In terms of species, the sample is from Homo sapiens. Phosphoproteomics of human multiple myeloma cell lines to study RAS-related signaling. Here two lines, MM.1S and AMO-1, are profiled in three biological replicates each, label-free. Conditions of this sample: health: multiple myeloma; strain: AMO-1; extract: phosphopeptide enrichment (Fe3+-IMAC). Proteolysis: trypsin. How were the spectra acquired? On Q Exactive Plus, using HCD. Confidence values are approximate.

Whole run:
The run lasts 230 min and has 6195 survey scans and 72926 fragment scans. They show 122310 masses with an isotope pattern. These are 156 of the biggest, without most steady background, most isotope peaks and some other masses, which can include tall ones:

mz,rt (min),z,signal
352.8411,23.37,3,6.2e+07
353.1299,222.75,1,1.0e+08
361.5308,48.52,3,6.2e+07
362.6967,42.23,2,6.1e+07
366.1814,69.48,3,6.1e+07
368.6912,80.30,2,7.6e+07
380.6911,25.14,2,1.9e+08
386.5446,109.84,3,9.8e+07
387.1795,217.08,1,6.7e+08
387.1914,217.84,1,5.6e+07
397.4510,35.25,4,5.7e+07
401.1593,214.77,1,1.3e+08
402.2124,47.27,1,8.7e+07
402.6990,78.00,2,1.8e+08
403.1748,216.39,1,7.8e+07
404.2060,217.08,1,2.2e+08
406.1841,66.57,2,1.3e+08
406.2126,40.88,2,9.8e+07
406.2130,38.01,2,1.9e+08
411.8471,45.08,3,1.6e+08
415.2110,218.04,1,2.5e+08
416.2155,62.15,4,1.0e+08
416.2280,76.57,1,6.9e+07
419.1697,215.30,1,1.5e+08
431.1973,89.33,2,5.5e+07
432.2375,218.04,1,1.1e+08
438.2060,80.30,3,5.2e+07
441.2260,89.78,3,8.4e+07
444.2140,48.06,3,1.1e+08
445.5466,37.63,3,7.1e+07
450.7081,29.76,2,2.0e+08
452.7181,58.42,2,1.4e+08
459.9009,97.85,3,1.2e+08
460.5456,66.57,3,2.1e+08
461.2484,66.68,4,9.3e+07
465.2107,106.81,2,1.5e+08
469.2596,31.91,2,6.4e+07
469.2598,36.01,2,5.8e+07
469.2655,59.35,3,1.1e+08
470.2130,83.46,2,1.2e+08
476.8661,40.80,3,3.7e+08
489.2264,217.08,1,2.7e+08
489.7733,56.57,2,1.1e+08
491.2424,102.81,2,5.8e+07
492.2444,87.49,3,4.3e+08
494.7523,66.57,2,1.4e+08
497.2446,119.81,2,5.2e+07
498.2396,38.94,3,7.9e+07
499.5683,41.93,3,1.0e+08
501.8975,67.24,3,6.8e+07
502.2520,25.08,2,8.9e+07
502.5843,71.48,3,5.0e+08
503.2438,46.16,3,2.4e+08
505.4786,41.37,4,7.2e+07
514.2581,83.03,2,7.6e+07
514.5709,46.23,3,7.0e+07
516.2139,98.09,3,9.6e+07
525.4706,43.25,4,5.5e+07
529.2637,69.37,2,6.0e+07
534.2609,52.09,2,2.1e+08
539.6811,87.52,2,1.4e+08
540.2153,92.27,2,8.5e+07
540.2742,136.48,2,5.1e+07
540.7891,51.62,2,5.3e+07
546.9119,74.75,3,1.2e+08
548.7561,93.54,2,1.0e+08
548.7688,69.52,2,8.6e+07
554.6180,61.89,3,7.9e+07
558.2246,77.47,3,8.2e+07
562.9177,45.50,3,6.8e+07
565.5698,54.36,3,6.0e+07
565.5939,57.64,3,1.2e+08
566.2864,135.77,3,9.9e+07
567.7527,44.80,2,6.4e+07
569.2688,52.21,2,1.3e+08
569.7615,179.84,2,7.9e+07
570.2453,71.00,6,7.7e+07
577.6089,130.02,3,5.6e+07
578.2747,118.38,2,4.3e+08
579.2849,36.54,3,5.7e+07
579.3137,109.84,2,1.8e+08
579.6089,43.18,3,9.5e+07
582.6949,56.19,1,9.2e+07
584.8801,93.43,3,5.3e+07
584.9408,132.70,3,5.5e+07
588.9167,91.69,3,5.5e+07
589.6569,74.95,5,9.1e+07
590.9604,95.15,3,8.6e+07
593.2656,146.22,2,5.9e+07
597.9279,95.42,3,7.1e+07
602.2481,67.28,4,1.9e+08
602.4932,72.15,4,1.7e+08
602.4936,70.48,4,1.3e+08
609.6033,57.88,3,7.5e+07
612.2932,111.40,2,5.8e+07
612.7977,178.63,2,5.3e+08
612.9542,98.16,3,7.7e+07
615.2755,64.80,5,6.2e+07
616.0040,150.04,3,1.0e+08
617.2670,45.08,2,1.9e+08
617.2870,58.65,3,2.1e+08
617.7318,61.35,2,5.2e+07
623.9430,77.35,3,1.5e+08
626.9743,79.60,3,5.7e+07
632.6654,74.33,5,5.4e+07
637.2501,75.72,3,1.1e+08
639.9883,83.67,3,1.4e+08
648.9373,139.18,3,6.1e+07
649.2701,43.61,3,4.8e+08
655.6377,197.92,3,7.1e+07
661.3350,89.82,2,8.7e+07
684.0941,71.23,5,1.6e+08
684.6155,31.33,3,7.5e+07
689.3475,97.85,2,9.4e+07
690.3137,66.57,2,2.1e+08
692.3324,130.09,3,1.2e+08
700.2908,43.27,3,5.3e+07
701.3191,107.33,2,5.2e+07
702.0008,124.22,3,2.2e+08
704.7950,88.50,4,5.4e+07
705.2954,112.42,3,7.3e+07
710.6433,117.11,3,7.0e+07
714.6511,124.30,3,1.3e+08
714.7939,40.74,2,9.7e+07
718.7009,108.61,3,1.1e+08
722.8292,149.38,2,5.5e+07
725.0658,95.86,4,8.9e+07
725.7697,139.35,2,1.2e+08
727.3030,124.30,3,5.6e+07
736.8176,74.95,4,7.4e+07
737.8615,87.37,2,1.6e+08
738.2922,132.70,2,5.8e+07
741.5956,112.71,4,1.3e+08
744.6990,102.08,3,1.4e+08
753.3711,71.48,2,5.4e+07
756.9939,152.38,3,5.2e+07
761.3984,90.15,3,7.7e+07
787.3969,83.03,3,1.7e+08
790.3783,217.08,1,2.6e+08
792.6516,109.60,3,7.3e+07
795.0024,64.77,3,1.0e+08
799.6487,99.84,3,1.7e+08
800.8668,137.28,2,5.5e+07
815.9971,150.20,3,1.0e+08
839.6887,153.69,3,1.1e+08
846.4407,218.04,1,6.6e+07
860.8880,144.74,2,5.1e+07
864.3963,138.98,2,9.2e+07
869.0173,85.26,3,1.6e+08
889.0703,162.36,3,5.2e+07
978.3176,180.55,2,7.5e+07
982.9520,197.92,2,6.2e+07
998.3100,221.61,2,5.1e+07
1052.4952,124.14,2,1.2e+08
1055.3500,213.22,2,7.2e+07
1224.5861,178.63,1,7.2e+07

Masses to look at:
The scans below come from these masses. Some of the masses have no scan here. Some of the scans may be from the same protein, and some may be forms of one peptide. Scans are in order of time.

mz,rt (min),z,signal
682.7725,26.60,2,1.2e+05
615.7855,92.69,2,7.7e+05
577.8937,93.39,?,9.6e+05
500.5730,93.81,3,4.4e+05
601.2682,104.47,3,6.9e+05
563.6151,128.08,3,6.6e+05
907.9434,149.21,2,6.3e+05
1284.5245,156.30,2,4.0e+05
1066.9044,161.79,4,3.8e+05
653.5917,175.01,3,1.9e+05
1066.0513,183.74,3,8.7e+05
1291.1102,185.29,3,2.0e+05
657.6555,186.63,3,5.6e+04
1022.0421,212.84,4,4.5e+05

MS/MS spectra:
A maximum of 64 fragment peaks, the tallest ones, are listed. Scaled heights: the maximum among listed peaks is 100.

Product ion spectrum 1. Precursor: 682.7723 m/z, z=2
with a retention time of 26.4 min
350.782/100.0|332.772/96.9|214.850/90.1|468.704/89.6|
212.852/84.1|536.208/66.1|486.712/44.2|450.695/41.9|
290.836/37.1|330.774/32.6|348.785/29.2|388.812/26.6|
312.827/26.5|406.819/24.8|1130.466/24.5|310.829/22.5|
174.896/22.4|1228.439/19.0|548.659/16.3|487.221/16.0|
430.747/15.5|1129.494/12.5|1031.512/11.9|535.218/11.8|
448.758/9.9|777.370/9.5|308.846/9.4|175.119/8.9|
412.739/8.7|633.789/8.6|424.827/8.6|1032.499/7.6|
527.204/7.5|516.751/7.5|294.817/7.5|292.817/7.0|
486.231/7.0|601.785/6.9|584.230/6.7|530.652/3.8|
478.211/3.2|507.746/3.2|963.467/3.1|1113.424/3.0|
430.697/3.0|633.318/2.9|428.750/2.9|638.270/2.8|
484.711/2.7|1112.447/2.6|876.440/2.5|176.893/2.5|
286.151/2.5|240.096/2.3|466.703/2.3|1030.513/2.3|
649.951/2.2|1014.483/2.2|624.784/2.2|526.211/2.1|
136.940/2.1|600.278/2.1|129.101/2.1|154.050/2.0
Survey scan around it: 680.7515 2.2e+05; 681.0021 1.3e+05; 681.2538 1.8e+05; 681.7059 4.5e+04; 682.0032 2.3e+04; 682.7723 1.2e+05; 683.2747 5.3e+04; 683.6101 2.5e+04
Match: SM(ox)S(ph)SVTEDKER
Conf.: 80%
Also possible: SM(ox)SS(ph)VTEDKER (5%)
Source protein: Krev interaction trapped protein 1 (KRIT1, O00522)
Peaks accounted for, taking the likeliest candidate:
* 1130.466 = y9
* 777.370 = y6
* 175.119 = y1
* 633.789 = prec-H3PO4++
* 1032.499 = y9-H3PO4
* 516.751 = y9-H3PO4++
* 963.467 = y8
* 1112.447 = y9-H2O
* 876.440 = y7
* 286.151 = y2-H2O

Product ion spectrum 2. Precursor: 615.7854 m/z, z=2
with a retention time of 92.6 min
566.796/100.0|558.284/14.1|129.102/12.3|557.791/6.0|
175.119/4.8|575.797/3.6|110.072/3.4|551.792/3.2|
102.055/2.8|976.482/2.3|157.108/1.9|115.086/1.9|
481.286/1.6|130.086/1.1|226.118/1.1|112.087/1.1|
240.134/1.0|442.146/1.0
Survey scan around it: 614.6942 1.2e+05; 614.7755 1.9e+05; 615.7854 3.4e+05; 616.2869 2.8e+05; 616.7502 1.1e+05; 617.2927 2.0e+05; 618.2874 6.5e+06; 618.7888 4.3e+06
Match: RGGPIS(ph)FSSSR
Conf.: 25%
Also possible: RGGPISFS(ph)SSR (20%); RGGPISFSSS(ph)R (20%); RGGPISFSS(ph)SR (15%)
Source protein: Myosin-10 (MYH10, P35580)
Peaks accounted for, taking the likeliest candidate:
* 566.796 = prec-H3PO4++
* 175.119 = y1
* 976.482 = y10-H3PO4
* 157.108 = y1-H2O
* 481.286 = b5
* 112.087 = imm R-NH3

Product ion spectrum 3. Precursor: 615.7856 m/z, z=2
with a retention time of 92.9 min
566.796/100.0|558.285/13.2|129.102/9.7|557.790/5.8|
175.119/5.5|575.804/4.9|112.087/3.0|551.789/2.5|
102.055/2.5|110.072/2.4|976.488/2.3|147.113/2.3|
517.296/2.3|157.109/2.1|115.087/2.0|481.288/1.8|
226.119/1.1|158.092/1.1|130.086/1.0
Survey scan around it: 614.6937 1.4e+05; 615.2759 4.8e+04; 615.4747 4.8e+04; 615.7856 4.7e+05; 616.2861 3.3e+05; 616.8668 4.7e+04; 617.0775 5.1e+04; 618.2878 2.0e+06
Match: RGGPIS(ph)FSSSR
Conf.: 25%
Also possible: RGGPISFS(ph)SSR (20%); RGGPISFSSS(ph)R (20%); RGGPISFSS(ph)SR (15%)
Source protein: Myosin-10 (MYH10, P35580)
Peaks accounted for, taking the likeliest candidate:
* 566.796 = prec-H3PO4++
* 175.119 = y1
* 112.087 = imm R-NH3
* 976.488 = y10-H3PO4
* 157.109 = y1-H2O
* 481.288 = b5
* 158.092 = y1-NH3

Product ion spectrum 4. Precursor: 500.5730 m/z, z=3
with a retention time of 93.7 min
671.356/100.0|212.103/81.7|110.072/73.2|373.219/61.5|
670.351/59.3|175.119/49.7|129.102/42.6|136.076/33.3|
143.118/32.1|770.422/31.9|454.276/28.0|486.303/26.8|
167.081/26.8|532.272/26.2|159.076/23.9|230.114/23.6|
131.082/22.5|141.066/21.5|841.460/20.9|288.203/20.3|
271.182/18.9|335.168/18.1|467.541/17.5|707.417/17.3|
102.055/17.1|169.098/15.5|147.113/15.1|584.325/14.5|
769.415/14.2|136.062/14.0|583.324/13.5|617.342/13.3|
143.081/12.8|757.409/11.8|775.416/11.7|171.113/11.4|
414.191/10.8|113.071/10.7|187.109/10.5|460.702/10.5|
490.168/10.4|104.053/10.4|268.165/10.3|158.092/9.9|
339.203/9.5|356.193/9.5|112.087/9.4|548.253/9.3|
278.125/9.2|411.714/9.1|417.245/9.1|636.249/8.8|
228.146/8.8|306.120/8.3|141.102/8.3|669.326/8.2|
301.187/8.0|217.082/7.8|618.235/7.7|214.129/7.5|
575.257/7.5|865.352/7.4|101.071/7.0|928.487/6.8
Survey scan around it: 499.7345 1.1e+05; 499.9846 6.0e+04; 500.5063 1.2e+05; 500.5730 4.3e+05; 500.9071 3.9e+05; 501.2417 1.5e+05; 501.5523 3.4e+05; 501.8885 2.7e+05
Match: RAS(ph)GTTAGTMLPTR
Conf.: 65%
Also possible: RASGT(ph)TAGTMLPTR (15%); RASGTT(ph)AGTMLPTR (5%)
Source protein: Isoform 2 of Diacylglycerol kinase zeta (DGKZ, Q13574-1)
Peaks accounted for, taking the likeliest candidate:
* 373.219 = y3
* 175.119 = y1
* 486.303 = y4
* 617.342 = y5
* 757.409 = y7-H2O
* 775.416 = y7
* 104.053 = imm M
* 158.092 = y1-NH3
* 356.193 = y3-NH3
* 112.087 = imm R-NH3
* 636.249 = b6-H2O
* 228.146 = b2
* 865.352 = b9-H2O

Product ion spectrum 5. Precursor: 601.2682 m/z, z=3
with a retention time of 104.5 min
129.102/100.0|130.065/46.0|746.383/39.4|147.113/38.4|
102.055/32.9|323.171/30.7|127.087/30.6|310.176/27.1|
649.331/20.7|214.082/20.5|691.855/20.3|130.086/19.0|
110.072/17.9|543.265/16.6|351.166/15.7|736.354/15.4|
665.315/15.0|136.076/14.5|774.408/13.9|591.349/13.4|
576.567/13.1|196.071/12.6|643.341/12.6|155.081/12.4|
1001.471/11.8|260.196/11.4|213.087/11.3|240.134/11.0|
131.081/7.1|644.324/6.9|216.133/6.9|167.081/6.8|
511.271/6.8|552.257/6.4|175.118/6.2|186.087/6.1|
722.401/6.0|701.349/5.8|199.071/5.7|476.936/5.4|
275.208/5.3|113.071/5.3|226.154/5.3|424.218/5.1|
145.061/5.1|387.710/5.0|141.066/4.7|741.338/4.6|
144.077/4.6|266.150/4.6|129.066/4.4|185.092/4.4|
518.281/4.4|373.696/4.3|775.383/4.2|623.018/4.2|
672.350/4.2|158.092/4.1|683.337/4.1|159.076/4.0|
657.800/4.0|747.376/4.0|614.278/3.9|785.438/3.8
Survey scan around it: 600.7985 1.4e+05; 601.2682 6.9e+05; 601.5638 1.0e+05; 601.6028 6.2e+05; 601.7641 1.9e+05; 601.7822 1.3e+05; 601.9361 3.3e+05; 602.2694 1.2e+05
Match: GSSANASKWS(ph)PPQNYK
Conf.: 95%
Source protein: Abscission/NoCut checkpoint regulator (ZFYVE19, Q96K21)
Peaks accounted for:
* 129.102 = y1-H2O
* 746.383 = y6
* 147.113 = y1
* 323.171 = PPQ internal
* 310.176 = y2
* 649.331 = y5
* 214.082 = b3-H2O
* 130.086 = y1-NH3
* 136.076 = imm Y
* 644.324 = y11-H3PO4++
* 701.349 = y12-H3PO4++
* 424.218 = y3
* 145.061 = b2
* 741.338 = y12-H2O++
* 373.696 = y6++
* 657.800 = y10++
* 614.278 = y9++

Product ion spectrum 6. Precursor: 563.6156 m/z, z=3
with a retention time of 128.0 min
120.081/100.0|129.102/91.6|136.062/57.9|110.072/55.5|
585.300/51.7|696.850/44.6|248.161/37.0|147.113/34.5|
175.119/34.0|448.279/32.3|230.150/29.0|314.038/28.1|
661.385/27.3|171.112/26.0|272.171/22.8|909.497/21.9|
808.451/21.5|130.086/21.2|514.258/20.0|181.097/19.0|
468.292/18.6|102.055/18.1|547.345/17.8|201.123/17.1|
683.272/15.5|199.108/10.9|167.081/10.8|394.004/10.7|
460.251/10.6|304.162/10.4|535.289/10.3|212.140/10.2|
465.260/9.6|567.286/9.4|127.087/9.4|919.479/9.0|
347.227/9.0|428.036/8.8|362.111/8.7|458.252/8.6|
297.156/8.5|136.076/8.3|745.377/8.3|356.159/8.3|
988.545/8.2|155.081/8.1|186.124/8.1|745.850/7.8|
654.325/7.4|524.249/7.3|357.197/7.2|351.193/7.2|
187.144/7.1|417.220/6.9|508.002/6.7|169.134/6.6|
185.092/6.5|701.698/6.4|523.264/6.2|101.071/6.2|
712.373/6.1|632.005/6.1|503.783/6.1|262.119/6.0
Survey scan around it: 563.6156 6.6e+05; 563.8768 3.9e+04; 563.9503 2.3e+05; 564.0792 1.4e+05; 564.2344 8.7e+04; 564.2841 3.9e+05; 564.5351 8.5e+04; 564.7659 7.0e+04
Match: TKS(ph)TGGAPTFNVTVTK
Conf.: 55%
Also possible: T(ph)KSTGGAPTFNVTVTK (25%); TKST(ph)GGAPTFNVTVTK (20%)
Source protein: Profilin-1 (PFN1, P07737)
Peaks accounted for, taking the likeliest candidate:
* 120.081 = imm F
* 129.102 = y1-H2O
* 585.300 = b7-H3PO4
* 248.161 = y2
* 147.113 = y1
* 448.279 = y4
* 230.150 = b2
* 661.385 = y6
* 909.497 = y8
* 808.451 = y7
* 130.086 = y1-NH3
* 514.258 = b6-H3PO4
* 547.345 = y5
* 683.272 = b7
* 212.140 = b2-H2O
* 347.227 = y3
* 988.545 = y9-H2O
* 503.783 = y9++

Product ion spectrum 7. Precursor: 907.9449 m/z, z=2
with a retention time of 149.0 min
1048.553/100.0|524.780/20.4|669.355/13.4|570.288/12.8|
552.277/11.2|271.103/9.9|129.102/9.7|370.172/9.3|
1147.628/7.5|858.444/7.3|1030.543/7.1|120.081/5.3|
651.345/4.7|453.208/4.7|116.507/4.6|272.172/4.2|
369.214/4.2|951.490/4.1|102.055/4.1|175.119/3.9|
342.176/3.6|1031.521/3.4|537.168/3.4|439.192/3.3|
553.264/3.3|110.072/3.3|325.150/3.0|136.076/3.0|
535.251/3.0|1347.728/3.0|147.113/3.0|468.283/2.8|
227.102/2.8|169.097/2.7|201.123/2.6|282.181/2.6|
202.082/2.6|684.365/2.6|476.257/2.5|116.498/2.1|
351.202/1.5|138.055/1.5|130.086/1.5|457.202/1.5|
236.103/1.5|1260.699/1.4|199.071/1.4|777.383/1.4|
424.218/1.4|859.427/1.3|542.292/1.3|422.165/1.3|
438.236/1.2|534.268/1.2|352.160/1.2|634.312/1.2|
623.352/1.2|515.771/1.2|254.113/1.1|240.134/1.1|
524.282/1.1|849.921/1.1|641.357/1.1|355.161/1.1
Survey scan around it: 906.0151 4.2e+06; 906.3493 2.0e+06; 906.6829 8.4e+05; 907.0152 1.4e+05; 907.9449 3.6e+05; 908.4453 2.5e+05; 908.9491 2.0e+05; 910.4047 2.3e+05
Match: SNS(ph)VSLVPPGSSHTLPR
Conf.: 80%
Also possible: S(ph)NSVSLVPPGSSHTLPR (15%)
Source protein: Rapamycin-insensitive companion of mTOR (RICTOR, Q6R327)
Peaks accounted for, taking the likeliest candidate:
* 1048.553 = y10
* 524.780 = y10++
* 669.355 = b7-H3PO4
* 570.288 = b6-H3PO4
* 271.103 = b3-H3PO4
* 370.172 = b4-H3PO4
* 1147.628 = y11
* 1030.543 = y10-H2O
* 272.172 = y2
* 951.490 = y9
* 175.119 = y1
* 1031.521 = y10-NH3
* 537.168 = b5-H2O
* 110.072 = imm H
* 1347.728 = y13
* 201.123 = SL internal
* 202.082 = b2
* 476.257 = y9++
* 351.202 = VPPG internal
* 457.202 = b5-H3PO4
* 1260.699 = y12
* 623.352 = y5
* 515.771 = y10-H2O++

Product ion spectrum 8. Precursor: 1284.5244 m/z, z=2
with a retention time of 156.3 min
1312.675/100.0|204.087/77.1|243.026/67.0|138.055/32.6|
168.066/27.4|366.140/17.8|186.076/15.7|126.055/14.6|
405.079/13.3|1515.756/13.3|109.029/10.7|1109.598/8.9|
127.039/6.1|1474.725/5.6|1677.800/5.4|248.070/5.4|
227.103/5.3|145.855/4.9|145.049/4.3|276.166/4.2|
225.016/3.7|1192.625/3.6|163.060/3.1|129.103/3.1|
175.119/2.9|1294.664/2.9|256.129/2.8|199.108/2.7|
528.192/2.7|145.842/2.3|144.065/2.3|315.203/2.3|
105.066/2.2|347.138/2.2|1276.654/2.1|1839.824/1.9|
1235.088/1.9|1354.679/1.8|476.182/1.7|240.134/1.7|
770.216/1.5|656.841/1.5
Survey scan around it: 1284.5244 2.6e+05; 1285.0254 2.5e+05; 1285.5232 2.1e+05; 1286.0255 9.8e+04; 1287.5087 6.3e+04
Match: no reliable match

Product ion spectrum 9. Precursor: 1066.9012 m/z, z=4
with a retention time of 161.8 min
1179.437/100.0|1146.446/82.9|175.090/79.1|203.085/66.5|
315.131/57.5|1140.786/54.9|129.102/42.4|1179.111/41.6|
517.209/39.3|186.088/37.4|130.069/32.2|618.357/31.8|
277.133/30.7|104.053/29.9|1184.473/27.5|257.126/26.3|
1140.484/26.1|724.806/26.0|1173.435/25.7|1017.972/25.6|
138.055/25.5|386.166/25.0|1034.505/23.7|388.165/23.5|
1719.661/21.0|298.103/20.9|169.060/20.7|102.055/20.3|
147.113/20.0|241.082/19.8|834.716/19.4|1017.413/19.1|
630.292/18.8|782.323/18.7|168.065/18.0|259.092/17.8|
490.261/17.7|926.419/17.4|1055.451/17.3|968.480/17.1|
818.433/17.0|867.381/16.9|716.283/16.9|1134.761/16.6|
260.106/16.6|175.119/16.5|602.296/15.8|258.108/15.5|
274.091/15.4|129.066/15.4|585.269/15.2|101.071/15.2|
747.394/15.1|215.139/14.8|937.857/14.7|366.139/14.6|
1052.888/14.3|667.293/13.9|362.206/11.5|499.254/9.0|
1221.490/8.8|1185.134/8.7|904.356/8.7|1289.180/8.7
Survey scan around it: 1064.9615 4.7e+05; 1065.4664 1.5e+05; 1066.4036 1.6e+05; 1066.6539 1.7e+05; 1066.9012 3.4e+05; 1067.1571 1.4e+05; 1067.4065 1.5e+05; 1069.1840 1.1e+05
Match: MAGQEIPEEGREVEEFS(ph)EDDDEDDS(ph)DDSEAEKQSQK isolated at M+2
Conf.: 85%
Also possible: MAGQEIPEEGREVEEFS(ph)EDDDEDDSDDS(ph)EAEKQSQK isolated at M+2 (5%)
Source protein: WW domain-binding protein 11 (WBP11, Q9Y2W2)
Peaks accounted for, taking the likeliest candidate:
* 175.090 = a2
* 203.085 = b2
* 315.131 = GQE internal
* 129.102 = y1-H2O
* 517.209 = b5
* 618.357 = y5
* 104.053 = imm M
* 257.126 = AGQ internal
* 724.806 = y13-H3PO4++
* 386.166 = AGQE internal
* 1034.505 = y9
* 388.165 = b4
* 1719.661 = y29-H3PO4++
* 102.055 = imm E
* 147.113 = y1
* 630.292 = b6
* 782.323 = y14-H3PO4++
* 490.261 = y4
* 818.433 = y7
* 716.283 = y12++
* 260.106 = b3
* 602.296 = a6
* 101.071 = imm Q
* 747.394 = y6
* 667.293 = y12-H3PO4++
* 362.206 = y3
* 904.356 = y16-H3PO4++

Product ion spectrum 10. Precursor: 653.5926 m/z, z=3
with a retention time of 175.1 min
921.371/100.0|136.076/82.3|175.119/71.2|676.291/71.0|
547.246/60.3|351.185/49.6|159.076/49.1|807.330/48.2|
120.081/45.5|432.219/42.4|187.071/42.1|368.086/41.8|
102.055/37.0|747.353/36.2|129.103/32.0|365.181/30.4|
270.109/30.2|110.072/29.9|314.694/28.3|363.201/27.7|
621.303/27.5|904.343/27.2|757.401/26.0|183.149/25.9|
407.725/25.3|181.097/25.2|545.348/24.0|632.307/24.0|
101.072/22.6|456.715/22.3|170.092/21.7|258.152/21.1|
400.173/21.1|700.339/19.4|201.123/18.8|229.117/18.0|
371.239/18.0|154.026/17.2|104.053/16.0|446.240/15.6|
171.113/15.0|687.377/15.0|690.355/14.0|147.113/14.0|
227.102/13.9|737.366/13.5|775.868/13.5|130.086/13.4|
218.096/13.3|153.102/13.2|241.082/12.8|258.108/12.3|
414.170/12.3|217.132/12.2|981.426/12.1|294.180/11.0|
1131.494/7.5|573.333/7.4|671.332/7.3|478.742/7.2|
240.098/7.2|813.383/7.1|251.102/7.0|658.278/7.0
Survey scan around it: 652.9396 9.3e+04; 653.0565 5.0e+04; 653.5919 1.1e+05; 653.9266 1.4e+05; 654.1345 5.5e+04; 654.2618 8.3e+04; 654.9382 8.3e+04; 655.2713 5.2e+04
Match: DAT(ph)PPVS(ph)PINMEDQER
Conf.: 99%
Source protein: Transcription factor JunB (JUNB, P17275)
Peaks accounted for:
* 921.371 = y7
* 175.119 = y1
* 676.291 = y5
* 547.246 = y4
* 159.076 = a2
* 807.330 = y6
* 432.219 = y3
* 187.071 = b2
* 368.086 = b3
* 102.055 = imm E
* 747.353 = y13-H3PO4++
* 270.109 = b3-H3PO4
* 904.343 = y7-NH3
* 101.072 = imm Q
* 104.053 = imm M
* 294.180 = PPV internal
* 658.278 = y5-H2O

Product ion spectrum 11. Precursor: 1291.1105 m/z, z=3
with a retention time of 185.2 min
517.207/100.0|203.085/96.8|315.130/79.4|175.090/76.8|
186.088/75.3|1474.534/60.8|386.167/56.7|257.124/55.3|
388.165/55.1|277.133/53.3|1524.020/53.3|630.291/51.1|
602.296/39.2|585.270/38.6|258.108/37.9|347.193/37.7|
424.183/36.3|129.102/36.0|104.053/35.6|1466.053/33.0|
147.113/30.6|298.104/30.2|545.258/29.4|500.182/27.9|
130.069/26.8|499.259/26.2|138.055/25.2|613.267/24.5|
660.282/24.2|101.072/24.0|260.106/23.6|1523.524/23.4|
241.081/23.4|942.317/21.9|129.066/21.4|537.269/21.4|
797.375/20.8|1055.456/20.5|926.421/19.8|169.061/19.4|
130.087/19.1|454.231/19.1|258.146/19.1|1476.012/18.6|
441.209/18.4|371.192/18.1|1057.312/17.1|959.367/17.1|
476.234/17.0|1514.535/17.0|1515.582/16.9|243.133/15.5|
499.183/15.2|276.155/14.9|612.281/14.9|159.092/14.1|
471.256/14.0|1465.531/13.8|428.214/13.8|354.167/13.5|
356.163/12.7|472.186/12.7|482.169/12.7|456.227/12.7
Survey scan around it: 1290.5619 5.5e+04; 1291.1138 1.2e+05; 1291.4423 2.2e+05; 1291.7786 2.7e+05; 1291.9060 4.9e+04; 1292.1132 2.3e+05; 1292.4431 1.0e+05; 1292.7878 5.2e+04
Match: MAGQEIPEEGREVEEFS(ph)EDDDEDDS(ph)DDS(ph)EAEK
Conf.: 65%
Source protein: WW domain-binding protein 11 (WBP11, Q9Y2W2), if the peptide is right
Peaks accounted for:
* 517.207 = b5
* 203.085 = b2
* 315.130 = GQE internal
* 175.090 = a2
* 186.088 = GQ internal
* 386.167 = AGQE internal
* 257.124 = AGQ internal
* 388.165 = b4
* 630.291 = b6
* 602.296 = a6
* 258.108 = QE internal
* 347.193 = y3
* 129.102 = y1-H2O
* 104.053 = imm M
* 147.113 = y1
* 545.258 = y5-H3PO4
* 500.182 = b5-NH3
* 130.069 = y2-NH3++
* 613.267 = b6-NH3
* 660.282 = y6-H3PO4
* 101.072 = imm Q
* 260.106 = b3
* 942.317 = y8-H3PO4
* 129.066 = AG internal
* 130.087 = y1-NH3
* 258.146 = y2-H2O
* 371.192 = QEI internal
* 476.234 = y4
* 243.133 = EI internal
* 276.155 = y2
* 612.281 = b6-H2O
* 428.214 = GQEI internal

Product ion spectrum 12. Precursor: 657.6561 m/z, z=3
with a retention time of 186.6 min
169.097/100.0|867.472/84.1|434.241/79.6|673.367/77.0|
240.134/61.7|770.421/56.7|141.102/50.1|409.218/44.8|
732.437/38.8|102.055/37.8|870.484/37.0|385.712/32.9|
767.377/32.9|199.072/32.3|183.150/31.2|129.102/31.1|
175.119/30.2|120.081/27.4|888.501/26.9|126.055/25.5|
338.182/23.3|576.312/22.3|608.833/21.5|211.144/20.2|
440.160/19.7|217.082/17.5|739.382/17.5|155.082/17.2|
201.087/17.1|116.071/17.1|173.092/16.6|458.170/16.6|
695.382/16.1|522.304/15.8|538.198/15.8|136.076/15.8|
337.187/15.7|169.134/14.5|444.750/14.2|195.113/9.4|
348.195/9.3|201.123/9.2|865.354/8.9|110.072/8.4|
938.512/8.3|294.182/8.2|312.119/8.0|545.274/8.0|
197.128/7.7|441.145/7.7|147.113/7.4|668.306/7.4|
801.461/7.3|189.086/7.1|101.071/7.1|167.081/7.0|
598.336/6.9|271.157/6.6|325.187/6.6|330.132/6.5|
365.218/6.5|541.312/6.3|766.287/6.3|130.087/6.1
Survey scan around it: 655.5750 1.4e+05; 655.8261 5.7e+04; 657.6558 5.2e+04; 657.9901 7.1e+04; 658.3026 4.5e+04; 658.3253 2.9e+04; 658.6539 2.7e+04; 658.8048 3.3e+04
Match: QMS(ph)EPIVPAAPPPPQGFK
Conf.: 99%
Source protein: ETS translocation variant 5 (ETV5, P41161)
Peaks accounted for:
* 867.472 = y8
* 434.241 = y8++
* 673.367 = y6
* 240.134 = y4++
* 770.421 = y7
* 102.055 = imm E
* 385.712 = y7++
* 767.377 = b7-H3PO4
* 129.102 = y1-H2O
* 120.081 = imm F
* 576.312 = y5
* 458.170 = b4-H3PO4
* 337.187 = y6++
* 865.354 = b7
* 938.512 = y9
* 294.182 = y2
* 147.113 = y1
* 668.306 = b6-H3PO4
* 101.071 = a1
* 766.287 = b6
* 130.087 = y1-NH3

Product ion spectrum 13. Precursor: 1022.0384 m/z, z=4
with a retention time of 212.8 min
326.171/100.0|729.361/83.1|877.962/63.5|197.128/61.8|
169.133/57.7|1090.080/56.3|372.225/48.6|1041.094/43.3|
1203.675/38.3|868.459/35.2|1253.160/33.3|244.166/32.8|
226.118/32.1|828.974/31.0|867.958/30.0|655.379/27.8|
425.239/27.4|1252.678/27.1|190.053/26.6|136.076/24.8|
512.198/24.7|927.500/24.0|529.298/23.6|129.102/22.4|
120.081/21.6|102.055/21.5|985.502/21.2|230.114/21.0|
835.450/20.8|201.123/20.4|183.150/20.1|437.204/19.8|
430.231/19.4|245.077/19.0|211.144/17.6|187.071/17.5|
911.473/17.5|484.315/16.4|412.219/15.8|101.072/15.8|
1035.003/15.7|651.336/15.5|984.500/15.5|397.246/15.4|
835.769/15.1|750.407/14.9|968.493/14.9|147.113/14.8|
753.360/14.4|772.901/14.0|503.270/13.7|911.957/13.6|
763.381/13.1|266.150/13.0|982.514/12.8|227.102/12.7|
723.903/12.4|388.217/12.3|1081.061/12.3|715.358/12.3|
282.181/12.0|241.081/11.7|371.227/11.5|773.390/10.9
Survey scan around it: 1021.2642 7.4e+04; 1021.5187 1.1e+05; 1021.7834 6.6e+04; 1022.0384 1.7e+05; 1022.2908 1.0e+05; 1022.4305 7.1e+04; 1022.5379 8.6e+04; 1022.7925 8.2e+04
Match: LASVLLYSDYGIGEVPVEPLDVPLPSTIRPAS(ph)PVAGSPK isolated at M+1
Conf.: 70%
Also possible: LASVLLYSDYGIGEVPVEPLDVPLPS(ph)TIRPASPVAGSPK isolated at M+1 (10%); LASVLLYSDYGIGEVPVEPLDVPLPST(ph)IRPASPVAGSPK isolated at M+1 (5%)
Source protein: Bifunctional coenzyme A synthase (COASY, Q13057)
Peaks accounted for, taking the likeliest candidate:
* 326.171 = EVP internal
* 877.962 = y17++
* 1090.080 = y21++
* 1041.094 = y21-H3PO4++
* 1203.675 = y24-H3PO4++
* 868.459 = y25+++
* 244.166 = y2
* 828.974 = y17-H3PO4++
* 655.379 = y7
* 425.239 = EVPV internal
* 1252.678 = y24++
* 136.076 = imm Y
* 927.500 = y18++
* 129.102 = y1-H2O
* 102.055 = imm E
* 835.450 = y24+++
* 911.473 = y26+++
* 484.315 = b5
* 412.219 = PVAGS internal
* 651.336 = PVEPLD internal
* 147.113 = y1
* 772.901 = y15++
* 723.903 = y15-H3PO4++
* 388.217 = y4
* 1081.061 = y21-H2O++
* 715.358 = y14-H2O++
* 371.227 = b4

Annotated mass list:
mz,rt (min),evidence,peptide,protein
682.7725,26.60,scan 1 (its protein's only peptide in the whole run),SM(ox)S(ph)SVTEDKER (site uncertain),KRIT1 (rests on one peptide)
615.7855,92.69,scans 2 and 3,RGGPIS(ph)FSSSR (site uncertain),MYH10
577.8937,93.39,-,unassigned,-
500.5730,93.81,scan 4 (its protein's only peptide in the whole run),RAS(ph)GTTAGTMLPTR (site uncertain),DGKZ (rests on one peptide)
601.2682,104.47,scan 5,GSSANASKWS(ph)PPQNYK,ZFYVE19
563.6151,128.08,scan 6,TKS(ph)TGGAPTFNVTVTK (site uncertain),PFN1
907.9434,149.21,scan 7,SNS(ph)VSLVPPGSSHTLPR (site uncertain),RICTOR
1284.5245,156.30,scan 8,unassigned,-
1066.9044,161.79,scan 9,MAGQEIPEEGREVEEFS(ph)EDDDEDDS(ph)DDSEAEKQSQK isolated at M+2 (site uncertain),WBP11
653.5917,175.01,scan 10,DAT(ph)PPVS(ph)PINMEDQER,JUNB
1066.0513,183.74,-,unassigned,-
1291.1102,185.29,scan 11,MAGQEIPEEGREVEEFS(ph)EDDDEDDS(ph)DDS(ph)EAEK (uncertain),"WBP11, if the peptide is right"
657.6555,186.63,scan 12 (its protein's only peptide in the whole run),QMS(ph)EPIVPAAPPPPQGFK,ETV5 (rests on one peptide)
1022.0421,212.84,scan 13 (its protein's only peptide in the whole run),LASVLLYSDYGIGEVPVEPLDVPLPSTIRPAS(ph)PVAGSPK isolated at M+1 (site uncertain),COASY (rests on one peptide)